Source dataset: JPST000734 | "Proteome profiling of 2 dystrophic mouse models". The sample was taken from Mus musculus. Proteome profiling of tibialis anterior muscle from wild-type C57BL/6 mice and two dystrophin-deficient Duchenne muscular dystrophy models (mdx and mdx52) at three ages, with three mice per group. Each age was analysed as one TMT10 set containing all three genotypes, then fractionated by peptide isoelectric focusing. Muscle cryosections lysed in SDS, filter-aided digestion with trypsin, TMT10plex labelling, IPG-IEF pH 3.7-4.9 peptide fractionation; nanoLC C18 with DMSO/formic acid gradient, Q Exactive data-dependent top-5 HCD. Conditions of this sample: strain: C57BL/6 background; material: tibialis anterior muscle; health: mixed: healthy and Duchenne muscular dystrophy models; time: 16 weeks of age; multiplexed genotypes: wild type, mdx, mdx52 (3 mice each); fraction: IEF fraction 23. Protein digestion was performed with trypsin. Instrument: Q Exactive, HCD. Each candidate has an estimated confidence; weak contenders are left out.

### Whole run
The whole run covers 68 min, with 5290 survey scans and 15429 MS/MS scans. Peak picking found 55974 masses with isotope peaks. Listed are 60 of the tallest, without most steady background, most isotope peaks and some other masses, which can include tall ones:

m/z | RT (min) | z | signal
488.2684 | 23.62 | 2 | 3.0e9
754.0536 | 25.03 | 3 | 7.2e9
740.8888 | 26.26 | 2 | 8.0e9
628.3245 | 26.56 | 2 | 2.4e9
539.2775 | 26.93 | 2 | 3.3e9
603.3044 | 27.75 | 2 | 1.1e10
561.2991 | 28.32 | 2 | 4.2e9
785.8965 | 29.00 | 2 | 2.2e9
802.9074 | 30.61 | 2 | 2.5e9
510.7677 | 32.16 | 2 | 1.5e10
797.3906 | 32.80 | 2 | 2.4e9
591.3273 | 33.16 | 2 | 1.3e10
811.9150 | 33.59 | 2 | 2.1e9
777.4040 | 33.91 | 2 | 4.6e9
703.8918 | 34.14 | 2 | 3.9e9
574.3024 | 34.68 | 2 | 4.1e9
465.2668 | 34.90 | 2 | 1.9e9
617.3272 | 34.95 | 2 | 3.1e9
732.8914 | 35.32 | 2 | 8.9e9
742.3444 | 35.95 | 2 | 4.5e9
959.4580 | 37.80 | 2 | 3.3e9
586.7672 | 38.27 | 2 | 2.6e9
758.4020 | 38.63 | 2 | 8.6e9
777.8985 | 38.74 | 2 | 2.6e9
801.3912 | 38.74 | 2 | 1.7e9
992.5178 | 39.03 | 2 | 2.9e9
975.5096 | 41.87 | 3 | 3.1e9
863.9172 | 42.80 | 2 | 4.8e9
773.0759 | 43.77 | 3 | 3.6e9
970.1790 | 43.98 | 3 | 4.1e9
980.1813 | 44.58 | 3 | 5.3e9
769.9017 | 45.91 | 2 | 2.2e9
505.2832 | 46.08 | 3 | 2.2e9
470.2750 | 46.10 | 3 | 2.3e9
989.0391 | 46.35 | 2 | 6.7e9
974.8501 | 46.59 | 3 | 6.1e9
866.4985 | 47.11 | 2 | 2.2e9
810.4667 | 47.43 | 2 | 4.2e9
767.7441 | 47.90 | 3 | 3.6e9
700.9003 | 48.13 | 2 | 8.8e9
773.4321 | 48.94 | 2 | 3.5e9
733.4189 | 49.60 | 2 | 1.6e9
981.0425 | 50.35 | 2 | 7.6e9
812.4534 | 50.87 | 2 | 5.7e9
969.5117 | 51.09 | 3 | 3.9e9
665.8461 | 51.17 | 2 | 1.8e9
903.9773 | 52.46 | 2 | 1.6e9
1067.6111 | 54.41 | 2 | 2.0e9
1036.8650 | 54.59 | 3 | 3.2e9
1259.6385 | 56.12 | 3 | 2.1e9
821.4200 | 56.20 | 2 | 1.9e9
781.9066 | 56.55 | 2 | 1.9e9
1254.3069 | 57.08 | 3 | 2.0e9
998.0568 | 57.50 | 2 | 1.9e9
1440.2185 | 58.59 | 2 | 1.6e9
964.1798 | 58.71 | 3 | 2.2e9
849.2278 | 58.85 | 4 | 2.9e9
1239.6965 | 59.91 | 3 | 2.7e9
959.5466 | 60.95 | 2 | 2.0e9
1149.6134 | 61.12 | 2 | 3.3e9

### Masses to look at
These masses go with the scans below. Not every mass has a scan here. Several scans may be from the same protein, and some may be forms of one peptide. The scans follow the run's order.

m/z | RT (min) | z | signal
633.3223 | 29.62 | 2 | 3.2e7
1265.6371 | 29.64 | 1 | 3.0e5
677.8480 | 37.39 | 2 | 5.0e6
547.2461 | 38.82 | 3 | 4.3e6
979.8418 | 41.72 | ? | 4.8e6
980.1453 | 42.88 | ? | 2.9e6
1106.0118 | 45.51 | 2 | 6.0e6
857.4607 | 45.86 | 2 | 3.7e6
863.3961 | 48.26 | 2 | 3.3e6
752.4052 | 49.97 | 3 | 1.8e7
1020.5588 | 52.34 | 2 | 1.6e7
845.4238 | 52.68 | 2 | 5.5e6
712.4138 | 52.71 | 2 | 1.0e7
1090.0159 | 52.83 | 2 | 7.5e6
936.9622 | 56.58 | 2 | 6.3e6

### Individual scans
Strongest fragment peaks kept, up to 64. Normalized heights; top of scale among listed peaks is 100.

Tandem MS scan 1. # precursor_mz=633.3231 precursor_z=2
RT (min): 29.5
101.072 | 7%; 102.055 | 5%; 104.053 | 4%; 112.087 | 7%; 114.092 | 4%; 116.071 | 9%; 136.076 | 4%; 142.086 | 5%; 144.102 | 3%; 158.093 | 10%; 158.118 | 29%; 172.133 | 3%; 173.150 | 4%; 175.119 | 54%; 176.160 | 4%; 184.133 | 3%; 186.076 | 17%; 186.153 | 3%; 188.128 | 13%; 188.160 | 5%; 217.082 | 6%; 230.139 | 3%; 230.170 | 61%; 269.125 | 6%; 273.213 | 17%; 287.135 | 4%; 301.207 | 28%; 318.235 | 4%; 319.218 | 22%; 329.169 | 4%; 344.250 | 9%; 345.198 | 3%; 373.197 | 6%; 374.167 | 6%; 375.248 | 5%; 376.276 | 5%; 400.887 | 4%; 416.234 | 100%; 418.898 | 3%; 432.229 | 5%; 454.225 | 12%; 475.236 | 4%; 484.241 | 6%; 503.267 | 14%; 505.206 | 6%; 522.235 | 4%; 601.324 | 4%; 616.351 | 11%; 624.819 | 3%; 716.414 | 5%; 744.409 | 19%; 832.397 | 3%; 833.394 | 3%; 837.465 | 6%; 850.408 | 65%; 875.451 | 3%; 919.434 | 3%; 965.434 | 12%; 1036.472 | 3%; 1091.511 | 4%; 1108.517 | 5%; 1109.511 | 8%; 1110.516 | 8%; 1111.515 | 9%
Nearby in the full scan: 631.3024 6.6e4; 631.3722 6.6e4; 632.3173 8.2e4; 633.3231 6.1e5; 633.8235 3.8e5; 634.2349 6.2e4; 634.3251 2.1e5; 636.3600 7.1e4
Fragment annotation:
101.072: imm(Q)
102.055: imm(E)
104.053: imm(M)
112.087: imm(R-NH3)
158.093: y1-NH3
175.119: y1
217.082: internal SE
230.170: tag ion
273.213: a1
287.135: y2-NH3
301.207: b1
374.167: y3-NH3
416.234: b2
503.267: b3
505.206: y4-NH3
522.235: y4
616.351: b4
716.414: a5
744.409: b5
832.397: y7-H2O
833.394: y7-H2O isotope
850.408: y7
875.451: b6
965.434: y8
Best hit: (+229.16)-AN(+0.98)SLQMSER
Confidence: almost certain, 99%

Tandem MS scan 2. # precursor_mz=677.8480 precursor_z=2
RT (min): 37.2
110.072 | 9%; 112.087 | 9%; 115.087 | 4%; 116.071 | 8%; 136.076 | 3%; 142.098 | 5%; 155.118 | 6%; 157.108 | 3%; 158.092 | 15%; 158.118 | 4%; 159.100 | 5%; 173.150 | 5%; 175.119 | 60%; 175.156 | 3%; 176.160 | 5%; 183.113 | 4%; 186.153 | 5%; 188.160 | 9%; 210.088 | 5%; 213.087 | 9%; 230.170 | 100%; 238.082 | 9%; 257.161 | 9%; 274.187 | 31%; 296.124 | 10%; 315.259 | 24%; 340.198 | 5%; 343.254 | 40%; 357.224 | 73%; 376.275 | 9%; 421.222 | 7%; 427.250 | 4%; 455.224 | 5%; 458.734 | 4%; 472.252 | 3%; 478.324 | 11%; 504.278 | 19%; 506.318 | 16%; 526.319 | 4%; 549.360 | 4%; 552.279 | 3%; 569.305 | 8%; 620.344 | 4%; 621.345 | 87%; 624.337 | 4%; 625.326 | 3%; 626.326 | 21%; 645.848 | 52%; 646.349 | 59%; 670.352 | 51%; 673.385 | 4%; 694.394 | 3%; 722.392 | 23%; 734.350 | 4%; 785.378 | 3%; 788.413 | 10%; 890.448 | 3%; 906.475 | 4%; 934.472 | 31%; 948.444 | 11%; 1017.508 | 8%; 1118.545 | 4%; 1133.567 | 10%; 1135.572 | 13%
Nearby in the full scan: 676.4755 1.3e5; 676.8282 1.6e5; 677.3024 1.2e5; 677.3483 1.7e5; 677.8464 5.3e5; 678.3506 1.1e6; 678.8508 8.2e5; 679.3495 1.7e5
Fragment annotation:
112.087: imm(R-NH3)
136.076: imm(Y)
157.108: y1-H2O
158.092: y1-NH3
175.119: y1
230.170: tag ion
257.161: y2-NH3
274.187: y2
315.259: a1
343.254: b1
357.224: y3-CH4SO
421.222: y3
472.252: y4-CH4SO
478.324: a2
506.318: b2
569.305: y5-CH4SO
621.345: b3
645.848: prec-CH4SO 2+
646.349: prec-CH4SO 2+ isotope
670.352: y6-CH4SO
694.394: a4
722.392: b4
734.350: y6
785.378: y7-CH4SO
906.475: a6
934.472: b6
948.444: y8-CH4SO
1017.508: b7-CH4SO
Best hit: (+229.16)-LYDTPDM(+15.99)VR
Confidence: almost certain, 99%

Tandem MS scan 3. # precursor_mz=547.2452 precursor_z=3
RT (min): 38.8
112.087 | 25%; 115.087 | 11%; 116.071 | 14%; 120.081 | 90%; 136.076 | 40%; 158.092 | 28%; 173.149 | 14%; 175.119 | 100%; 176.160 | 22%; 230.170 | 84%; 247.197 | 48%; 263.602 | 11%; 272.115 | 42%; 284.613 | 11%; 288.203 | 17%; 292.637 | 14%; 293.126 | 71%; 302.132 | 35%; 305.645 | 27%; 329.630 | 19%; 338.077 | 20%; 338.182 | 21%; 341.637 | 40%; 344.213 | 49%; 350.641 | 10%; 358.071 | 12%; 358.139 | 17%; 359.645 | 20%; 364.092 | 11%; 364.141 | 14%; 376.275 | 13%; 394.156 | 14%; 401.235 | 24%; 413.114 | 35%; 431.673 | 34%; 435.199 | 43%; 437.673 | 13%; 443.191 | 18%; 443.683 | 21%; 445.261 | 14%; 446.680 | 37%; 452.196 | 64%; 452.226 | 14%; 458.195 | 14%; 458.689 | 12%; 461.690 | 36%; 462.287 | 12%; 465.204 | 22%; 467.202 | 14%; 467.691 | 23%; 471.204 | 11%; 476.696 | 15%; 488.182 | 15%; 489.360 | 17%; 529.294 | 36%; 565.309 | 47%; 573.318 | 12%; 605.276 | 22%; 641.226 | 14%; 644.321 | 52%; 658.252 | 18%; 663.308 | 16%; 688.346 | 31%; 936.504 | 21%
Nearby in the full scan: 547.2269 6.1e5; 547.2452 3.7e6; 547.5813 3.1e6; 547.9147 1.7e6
Fragment annotation:
112.087: imm(R-NH3)
120.081: imm(F)
136.076: imm(Y)
158.092: y1-NH3
175.119: y1
230.170: tag ion
338.182: y2
344.213: b1
350.641: y5-H2O 2+
359.645: y5 2+
394.156: y6-H2O 2+
435.199: y3-NH3
445.261: b2
452.226: y3
467.691: y7-H2O 2+
476.696: y7 2+
565.309: y4
573.318: b3
688.346: b4
Best hit: (+229.16)-NTQDFSDINYR with a calcium ion in place of two protons (+37.947 Da) (unlocalised)
Confidence: highly likely, 90%

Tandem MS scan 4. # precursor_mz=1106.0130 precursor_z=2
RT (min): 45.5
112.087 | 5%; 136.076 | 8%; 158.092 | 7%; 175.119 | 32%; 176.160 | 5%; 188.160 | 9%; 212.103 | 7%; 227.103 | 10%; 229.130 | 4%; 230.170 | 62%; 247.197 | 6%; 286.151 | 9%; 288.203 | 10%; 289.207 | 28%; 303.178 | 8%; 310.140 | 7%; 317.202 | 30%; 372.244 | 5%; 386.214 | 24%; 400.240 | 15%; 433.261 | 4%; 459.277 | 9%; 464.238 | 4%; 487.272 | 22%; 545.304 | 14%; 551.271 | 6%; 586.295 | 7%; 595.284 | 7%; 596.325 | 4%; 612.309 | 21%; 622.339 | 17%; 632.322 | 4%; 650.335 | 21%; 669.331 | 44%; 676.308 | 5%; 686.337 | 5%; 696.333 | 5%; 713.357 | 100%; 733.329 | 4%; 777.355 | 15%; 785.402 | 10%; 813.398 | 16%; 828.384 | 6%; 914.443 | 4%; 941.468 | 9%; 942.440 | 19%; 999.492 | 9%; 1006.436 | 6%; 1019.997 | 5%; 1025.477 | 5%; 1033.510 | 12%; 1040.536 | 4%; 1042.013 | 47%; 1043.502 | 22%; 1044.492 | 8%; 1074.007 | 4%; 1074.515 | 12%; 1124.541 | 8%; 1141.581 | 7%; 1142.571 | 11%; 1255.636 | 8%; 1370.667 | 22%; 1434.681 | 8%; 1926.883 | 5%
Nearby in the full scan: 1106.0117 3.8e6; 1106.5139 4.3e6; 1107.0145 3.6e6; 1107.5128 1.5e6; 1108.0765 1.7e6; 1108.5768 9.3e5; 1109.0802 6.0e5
Fragment annotation:
112.087: imm(R-NH3)
136.076: imm(Y)
158.092: y1-NH3
175.119: y1
230.170: tag ion
286.151: y2-NH3
289.207: a1
303.178: y2
317.202: b1
386.214: y3-CH4SO
400.240: b2-CH4SO
464.238: b2
487.272: b3-CH4SO
551.271: b3
612.309: y5-CH4SO
650.335: b4-CH4SO
676.308: y5
713.357: y6-CH4SO
777.355: y6
813.398: b5-CH4SO
828.384: y7-CH4SO
941.468: y8-CH4SO
942.440: b6-CH4SO
1006.436: b6
1040.536: y9-CH4SO
1074.007: prec-CH4SO 2+
1141.581: y10-CH4SO
1255.636: b9-CH4SO
1370.667: b10-CH4SO
Best hit: (+229.16)-SM(+15.99)SYYETVLDTPEM(+15.99)QR
Confidence: almost certain, 99%

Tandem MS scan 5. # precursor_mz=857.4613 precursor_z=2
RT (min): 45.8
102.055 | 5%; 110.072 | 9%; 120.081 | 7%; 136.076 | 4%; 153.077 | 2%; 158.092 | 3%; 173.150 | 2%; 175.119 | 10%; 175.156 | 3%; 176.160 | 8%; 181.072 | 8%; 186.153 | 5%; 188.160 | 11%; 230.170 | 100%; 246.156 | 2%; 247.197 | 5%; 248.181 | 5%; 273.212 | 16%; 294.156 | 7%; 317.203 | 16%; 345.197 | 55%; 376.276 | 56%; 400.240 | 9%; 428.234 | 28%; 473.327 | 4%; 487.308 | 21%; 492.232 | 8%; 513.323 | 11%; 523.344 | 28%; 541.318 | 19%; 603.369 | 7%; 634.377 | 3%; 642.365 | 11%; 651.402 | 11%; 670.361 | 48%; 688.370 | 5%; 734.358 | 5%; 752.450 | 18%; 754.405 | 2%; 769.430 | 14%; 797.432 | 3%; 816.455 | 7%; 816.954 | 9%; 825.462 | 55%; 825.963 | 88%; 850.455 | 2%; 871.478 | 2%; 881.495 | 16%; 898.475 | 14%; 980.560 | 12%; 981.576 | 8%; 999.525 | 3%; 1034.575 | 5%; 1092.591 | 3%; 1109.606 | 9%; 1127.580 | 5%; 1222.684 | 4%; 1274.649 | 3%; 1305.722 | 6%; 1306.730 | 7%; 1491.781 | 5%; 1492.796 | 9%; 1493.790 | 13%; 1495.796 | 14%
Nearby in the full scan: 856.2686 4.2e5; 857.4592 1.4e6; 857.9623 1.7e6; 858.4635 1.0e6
Fragment annotation:
102.055: imm(E)
120.081: imm(F)
230.170: tag ion
317.203: a1
345.197: b1
376.276: y1
428.234: b2-CH4SO
492.232: b2
523.344: y2
541.318: b3-CH4SO
634.377: y3-NH3
651.402: y3
670.361: b4-CH4SO
734.358: b4
752.450: y4
769.430: b5-CH4SO
825.462: prec-CH4SO 2+
825.963: prec-CH4SO 2+ isotope
881.495: y5
898.475: b6-CH4SO
980.560: y6
999.525: b7-CH4SO
1109.606: y7
1127.580: b8-CH4SO
1222.684: y8
1274.649: b9-CH4SO
1305.722: y9-CH4SO
1306.730: y9-CH4SO isotope
Best hit: (+229.16)-DM(+15.99)IEVETQFK(+229.16)
Confidence: almost certain, 99%

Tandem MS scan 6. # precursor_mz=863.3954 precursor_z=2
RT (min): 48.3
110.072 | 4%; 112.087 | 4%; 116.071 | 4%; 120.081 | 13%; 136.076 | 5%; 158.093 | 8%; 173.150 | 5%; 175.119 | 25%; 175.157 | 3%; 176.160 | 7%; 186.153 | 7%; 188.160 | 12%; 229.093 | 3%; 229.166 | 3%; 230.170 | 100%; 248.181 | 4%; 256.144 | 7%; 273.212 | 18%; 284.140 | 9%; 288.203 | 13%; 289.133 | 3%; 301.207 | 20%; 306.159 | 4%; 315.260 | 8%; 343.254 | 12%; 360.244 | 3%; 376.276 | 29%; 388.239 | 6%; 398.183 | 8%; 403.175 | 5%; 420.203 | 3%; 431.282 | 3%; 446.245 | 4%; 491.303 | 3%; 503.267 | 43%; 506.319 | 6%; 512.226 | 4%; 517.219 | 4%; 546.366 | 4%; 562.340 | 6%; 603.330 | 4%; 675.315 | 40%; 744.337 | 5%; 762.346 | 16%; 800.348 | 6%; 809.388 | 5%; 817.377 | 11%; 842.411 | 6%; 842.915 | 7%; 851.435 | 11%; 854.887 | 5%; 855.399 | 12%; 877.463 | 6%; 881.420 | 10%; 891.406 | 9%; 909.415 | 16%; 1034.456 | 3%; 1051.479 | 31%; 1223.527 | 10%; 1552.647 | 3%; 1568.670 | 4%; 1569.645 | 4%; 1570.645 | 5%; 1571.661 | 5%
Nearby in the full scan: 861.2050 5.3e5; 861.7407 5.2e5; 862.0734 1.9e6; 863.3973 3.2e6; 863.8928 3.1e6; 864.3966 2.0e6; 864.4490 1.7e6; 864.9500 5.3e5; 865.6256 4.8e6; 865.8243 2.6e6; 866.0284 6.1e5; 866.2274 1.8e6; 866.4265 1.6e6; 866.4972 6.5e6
Fragment annotation:
112.087: imm(R-NH3)
120.081: imm(F)
158.093: y1-NH3
175.119: y1
229.093: internal NN
230.170: tag ion
256.144: internal PW-CO
273.212: a1
284.140: internal PW
289.133: y2-NH3
301.207: b1
306.159: y2
360.244: a2
388.239: b2
398.183: internal PWN
403.175: y3-NH3
420.203: y3
503.267: b3
512.226: internal PWNN
517.219: y4-NH3
675.315: b5
744.337: b6-H2O
762.346: b6
800.348: y6-NH3
817.377: y6
854.887: prec-NH3 2+
881.420: a7
891.406: b7-H2O
909.415: b7
1034.456: y8-NH3
1051.479: y8
1223.527: y10
Best hit: (+229.16)-ASN(+0.98)GDSFPWNNMR
Confidence: almost certain, 99%

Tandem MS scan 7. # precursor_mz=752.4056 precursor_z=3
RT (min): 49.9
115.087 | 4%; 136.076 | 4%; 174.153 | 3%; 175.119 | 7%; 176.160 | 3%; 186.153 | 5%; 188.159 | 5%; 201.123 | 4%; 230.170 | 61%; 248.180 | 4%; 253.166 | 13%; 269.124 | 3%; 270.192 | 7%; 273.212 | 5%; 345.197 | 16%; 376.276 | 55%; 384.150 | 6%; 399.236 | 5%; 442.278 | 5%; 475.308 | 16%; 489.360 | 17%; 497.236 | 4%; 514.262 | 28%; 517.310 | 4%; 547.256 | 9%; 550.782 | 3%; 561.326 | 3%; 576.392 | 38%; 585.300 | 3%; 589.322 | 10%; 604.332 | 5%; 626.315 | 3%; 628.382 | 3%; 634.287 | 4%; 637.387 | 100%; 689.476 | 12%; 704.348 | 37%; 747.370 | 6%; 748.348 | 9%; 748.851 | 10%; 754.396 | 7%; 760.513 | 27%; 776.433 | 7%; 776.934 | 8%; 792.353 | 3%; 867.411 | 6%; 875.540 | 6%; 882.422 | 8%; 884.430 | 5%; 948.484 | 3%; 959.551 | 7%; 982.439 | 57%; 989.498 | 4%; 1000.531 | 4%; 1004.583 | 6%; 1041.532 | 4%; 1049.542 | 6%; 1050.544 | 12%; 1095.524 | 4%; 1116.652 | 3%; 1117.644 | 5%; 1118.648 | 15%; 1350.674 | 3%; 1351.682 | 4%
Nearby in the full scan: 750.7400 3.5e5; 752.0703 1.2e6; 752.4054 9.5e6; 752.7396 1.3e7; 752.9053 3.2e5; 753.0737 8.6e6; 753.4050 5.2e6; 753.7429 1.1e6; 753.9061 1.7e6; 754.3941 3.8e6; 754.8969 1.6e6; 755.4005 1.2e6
Fragment annotation:
136.076: imm(Y)
201.123: internal IS
230.170: tag ion
270.192: internal LR
376.276: y1
399.236: internal LRE
489.360: y2
514.262: internal DLRE
561.326: a2
576.392: y3
589.322: b2
626.315: b7 2+
628.382: y9-H2O 2+
637.387: y9 2+
689.476: y4
704.348: b3
748.348: b9 2+
748.851: b9 2+ isotope
760.513: y5
776.433: y11 2+
776.934: y11 2+ isotope
867.411: b4
875.540: y6
982.439: b5
1004.583: y7
1095.524: b6
Best hit: (+229.16)-MK(+100.02)DYDLREDAISIK(+229.16)
Confidence: highly likely, 90%

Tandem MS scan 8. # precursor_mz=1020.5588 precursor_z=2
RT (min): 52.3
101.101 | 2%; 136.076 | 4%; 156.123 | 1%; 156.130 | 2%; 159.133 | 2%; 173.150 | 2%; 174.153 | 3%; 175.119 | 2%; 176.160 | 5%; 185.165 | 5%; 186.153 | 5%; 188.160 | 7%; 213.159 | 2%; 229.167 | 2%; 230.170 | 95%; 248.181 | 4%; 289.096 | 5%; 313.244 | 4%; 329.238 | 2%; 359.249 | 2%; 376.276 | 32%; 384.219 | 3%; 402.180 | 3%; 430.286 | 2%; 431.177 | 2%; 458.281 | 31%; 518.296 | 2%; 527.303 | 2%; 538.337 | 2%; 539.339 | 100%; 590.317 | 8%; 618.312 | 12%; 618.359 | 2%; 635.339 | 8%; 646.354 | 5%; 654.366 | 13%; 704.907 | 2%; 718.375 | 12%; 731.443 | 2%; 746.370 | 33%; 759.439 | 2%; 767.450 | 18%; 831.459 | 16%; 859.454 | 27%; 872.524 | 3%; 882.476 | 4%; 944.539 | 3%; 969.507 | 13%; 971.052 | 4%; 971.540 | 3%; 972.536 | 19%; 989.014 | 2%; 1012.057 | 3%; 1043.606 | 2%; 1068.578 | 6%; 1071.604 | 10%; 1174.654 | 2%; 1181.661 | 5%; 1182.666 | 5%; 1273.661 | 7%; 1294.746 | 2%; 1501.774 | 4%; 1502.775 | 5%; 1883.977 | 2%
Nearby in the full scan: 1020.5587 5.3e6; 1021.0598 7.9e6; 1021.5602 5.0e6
Fragment annotation:
136.076: imm(Y)
185.165: internal LV-CO
213.159: internal LV
230.170: tag ion
289.096: internal C(+57.02)Q
359.249: y1-NH3
376.276: y1
402.180: internal C(+57.02)QI
430.286: a1
431.177: internal SDID
458.281: b1
527.303: b6-H2O 2+
539.339: y2
590.317: a2
618.312: b2
654.366: y3
718.375: a3
746.370: b3
767.450: y4
831.459: a4
859.454: b4
882.476: y5
944.539: a5
969.507: y6
972.536: b5
1043.606: a6
1068.578: y7
1071.604: b6
1181.661: y8
1182.666: y8 isotope
1273.661: b8
1294.746: y9
1501.774: b10
1502.775: b10 isotope
Best hit: (+229.16)-K(+100.02)C(+57.02)QILVSDIDYK(+229.16)
Confidence: highly likely, 90%

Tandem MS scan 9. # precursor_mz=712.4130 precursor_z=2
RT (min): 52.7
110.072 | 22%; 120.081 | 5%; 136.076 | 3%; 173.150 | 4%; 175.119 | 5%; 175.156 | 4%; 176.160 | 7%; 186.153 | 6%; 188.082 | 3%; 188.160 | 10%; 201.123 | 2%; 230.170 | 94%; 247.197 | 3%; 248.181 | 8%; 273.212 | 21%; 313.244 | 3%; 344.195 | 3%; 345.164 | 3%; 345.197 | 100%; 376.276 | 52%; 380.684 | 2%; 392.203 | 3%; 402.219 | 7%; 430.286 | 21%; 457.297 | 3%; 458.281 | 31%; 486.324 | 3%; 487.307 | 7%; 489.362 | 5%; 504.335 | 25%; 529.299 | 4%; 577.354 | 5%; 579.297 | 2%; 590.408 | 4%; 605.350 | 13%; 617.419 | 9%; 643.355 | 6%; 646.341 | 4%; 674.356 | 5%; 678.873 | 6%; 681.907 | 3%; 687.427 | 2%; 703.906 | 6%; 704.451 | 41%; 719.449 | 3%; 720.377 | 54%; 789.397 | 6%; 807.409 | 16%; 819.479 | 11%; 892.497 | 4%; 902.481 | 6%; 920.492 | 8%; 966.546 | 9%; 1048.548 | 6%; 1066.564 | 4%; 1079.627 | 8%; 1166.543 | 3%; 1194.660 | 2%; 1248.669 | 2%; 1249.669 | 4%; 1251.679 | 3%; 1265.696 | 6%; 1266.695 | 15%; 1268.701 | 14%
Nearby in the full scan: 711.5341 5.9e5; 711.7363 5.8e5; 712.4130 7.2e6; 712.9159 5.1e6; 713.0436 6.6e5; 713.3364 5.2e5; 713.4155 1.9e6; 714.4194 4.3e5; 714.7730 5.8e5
Fragment annotation:
120.081: imm(F)
201.123: internal SL
230.170: tag ion
345.197: b1
376.276: y1
430.286: a2
458.281: b2
486.324: y2-H2O
487.307: y2-NH3
504.335: y2
577.354: a3
605.350: b3
617.419: y3
687.427: y4-NH3
703.906: prec-NH3 2+
704.451: y4
720.377: b4
789.397: b5-H2O
807.409: b5
819.479: y5
892.497: a6
902.481: b6-H2O
920.492: b6
966.546: y6
1048.548: b7
1079.627: y7
Best hit: (+229.16)-DIFDSLQK(+229.16)
Confidence: almost certain, 99%

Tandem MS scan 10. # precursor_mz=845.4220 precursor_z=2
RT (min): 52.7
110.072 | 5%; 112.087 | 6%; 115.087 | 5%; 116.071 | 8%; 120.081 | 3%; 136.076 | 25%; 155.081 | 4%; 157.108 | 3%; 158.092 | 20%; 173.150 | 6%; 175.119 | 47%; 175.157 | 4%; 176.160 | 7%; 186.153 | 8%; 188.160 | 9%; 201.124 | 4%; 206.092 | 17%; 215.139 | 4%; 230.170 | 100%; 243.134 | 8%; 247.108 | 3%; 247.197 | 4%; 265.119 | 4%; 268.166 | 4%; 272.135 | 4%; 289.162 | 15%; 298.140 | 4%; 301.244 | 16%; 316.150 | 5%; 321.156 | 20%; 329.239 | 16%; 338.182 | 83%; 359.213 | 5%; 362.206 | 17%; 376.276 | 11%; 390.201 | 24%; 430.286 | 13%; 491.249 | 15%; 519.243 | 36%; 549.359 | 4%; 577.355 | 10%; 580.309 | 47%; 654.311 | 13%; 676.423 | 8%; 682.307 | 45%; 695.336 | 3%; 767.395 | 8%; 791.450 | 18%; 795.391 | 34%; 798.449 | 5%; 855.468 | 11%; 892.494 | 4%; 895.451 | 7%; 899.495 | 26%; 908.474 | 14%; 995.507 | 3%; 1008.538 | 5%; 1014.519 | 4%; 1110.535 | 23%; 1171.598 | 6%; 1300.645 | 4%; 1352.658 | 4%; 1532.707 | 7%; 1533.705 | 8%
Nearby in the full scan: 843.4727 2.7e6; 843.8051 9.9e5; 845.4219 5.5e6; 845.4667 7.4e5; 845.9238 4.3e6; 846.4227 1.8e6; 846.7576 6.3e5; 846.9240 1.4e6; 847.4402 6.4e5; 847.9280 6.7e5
Fragment annotation:
112.087: imm(R-NH3)
136.076: imm(Y)
157.108: y1-H2O
158.092: y1-NH3
175.119: y1
201.124: internal LS
215.139: internal LE-CO
230.170: tag ion
243.134: internal LE
298.140: internal LSD-H2O
316.150: internal LSD
321.156: y2-NH3
338.182: y2
362.206: a1
390.201: b1
491.249: a2
519.243: b2
580.309: y4
654.311: a3
682.307: b3
695.336: y5
767.395: a4
795.391: b4
895.451: y7
908.474: b5
995.507: b6
1008.538: y8
1110.535: b7
1171.598: y9
1300.645: y10
1352.658: b9
Best hit: (+229.16)-C(+57.02)Q(+0.98)YILSDLEYR
Confidence: almost certain, 99%

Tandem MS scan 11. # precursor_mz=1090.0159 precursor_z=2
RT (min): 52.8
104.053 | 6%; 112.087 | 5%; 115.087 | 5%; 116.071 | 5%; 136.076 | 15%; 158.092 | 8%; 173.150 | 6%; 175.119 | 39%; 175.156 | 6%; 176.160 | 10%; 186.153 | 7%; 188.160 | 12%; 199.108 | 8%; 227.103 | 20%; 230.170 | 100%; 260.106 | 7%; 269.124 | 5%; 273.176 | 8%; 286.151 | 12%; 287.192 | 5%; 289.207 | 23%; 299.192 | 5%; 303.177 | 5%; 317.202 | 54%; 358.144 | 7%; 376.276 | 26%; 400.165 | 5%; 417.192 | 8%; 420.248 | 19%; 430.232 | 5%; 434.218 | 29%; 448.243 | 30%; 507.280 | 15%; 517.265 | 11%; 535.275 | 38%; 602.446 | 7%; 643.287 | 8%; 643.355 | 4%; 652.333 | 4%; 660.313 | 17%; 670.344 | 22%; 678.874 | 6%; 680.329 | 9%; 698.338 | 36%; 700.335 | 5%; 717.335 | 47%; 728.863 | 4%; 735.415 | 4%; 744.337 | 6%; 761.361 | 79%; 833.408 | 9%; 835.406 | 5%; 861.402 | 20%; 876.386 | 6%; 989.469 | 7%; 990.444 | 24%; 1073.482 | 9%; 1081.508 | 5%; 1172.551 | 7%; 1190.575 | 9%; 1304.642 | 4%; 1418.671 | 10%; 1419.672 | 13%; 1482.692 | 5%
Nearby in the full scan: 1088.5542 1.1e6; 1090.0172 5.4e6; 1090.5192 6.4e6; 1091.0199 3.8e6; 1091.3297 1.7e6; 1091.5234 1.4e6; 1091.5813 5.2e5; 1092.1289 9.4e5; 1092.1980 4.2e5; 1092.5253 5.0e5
Relative to scan 4, this peptide measures about 31.99 Da lighter. The peaks in common include scan 4's b1, y1 and y2.
Fragment annotation:
104.053: imm(M)
112.087: imm(R-NH3)
136.076: imm(Y)
158.092: y1-NH3
175.119: y1
199.108: internal TP
227.103: internal PE
230.170: tag ion
260.106: internal MQ
286.151: y2-NH3
289.207: a1
303.177: y2
317.202: b1
358.144: internal PEM
417.192: y3-NH3
420.248: a2
430.232: b2-H2O
434.218: y3
448.243: b2
507.280: a3
517.265: b3-H2O
535.275: b3
643.287: y5-NH3
660.313: y5
670.344: a4
680.329: b4-H2O
698.338: b4
744.337: y6-NH3
761.361: y6
833.408: a5
861.402: b5
876.386: y7
989.469: y8
990.444: b6
1073.482: b7-H2O
1081.508: prec-NH3 2+
1172.551: b8-H2O
1418.671: b10
1419.672: b10 isotope
Best hit: (+229.16)-SMSYYETVLDTPEMQR
Confidence: almost certain, 99%

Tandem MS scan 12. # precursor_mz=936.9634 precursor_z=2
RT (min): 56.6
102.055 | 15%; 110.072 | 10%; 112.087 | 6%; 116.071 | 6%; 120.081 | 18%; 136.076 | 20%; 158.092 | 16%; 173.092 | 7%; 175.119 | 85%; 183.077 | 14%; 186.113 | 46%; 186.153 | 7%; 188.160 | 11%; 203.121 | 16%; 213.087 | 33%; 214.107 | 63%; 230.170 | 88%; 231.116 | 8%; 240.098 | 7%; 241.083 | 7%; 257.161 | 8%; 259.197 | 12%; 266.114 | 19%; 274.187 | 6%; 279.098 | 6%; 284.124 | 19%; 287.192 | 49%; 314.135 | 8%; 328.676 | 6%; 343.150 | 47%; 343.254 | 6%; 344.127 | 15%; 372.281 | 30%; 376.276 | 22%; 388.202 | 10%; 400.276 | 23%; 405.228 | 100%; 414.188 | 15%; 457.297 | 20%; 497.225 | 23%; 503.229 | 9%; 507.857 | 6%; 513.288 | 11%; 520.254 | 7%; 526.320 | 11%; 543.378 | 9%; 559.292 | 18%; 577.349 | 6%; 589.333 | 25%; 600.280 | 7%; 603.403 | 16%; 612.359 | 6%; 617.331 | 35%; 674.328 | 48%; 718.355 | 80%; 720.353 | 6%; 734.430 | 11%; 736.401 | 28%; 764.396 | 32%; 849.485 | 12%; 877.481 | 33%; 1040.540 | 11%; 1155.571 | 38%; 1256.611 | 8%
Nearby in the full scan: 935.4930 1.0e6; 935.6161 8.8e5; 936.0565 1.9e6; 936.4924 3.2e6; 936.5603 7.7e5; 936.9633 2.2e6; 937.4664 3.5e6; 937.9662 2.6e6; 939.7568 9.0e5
Fragment annotation:
112.087: imm(R-NH3)
120.081: imm(F)
136.076: imm(Y)
158.092: y1-NH3
175.119: y1
203.121: internal MV-CO
213.087: internal PD
230.170: tag ion
231.116: internal MV
257.161: y2-NH3
259.197: a1
274.187: y2
279.098: internal YD
287.192: b1
314.135: internal DTP
344.127: internal PDM
372.281: a2
388.202: y3-NH3
400.276: b2
405.228: y3
457.297: b3
503.229: y4-NH3
520.254: y4
589.333: a4
600.280: y5-NH3
617.331: b4
718.355: y6
736.401: a5
764.396: b5
849.485: a6
877.481: b6
1040.540: b7
1155.571: b8
1256.611: b9
Best hit: (+229.16)-GLGC(+57.02)FLYDTPDMVR
Confidence: almost certain, 99%

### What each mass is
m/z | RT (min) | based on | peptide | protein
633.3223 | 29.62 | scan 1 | (+229.16)-AN(+0.98)SLQMSER | Neb
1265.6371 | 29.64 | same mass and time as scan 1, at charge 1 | (+229.16)-AN(+0.98)SLQMSER | Neb
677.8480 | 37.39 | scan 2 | (+229.16)-LYDTPDM(+15.99)VR | Neb
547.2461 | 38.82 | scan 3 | (+229.16)-NTQDFSDINYR + a calcium ion in place of two protons (+37.947 Da) (site open) | Neb
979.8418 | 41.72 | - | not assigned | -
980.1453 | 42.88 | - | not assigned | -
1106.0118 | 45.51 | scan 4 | (+229.16)-SM(+15.99)SYYETVLDTPEM(+15.99)QR | Neb
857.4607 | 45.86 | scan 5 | (+229.16)-DM(+15.99)IEVETQFK(+229.16) | Erap1
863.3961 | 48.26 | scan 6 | (+229.16)-ASN(+0.98)GDSFPWNNMR | Erap1
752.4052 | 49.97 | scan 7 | (+229.16)-MK(+100.02)DYDLREDAISIK(+229.16) | Neb
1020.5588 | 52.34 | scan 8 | (+229.16)-K(+100.02)C(+57.02)QILVSDIDYK(+229.16) | Neb
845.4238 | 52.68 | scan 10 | (+229.16)-C(+57.02)Q(+0.98)YILSDLEYR | Neb
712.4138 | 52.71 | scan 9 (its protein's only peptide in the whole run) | (+229.16)-DIFDSLQK(+229.16) | Prune1 (rests on one peptide)
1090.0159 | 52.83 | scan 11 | (+229.16)-SMSYYETVLDTPEMQR | Neb
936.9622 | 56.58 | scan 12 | (+229.16)-GLGC(+57.02)FLYDTPDMVR | Neb

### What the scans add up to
- Scans 1, 2, 3, 4, 7, 8, 10, 11 and 12: 8 peptides of Nebulin (Neb, A0A571BF58). These scans cover residues 3095-3106, 3977-3990, 4166-4174, 5283-5293, 5824-5837, 6850-6865 and 7316-7326 of its 7523 residues.
- Scans 5 and 6: 2 peptides of Endoplasmic reticulum aminopeptidase 1 (Erap1, Q9EQH2). These scans cover residues 30-42 and 680-689 of its 930 residues.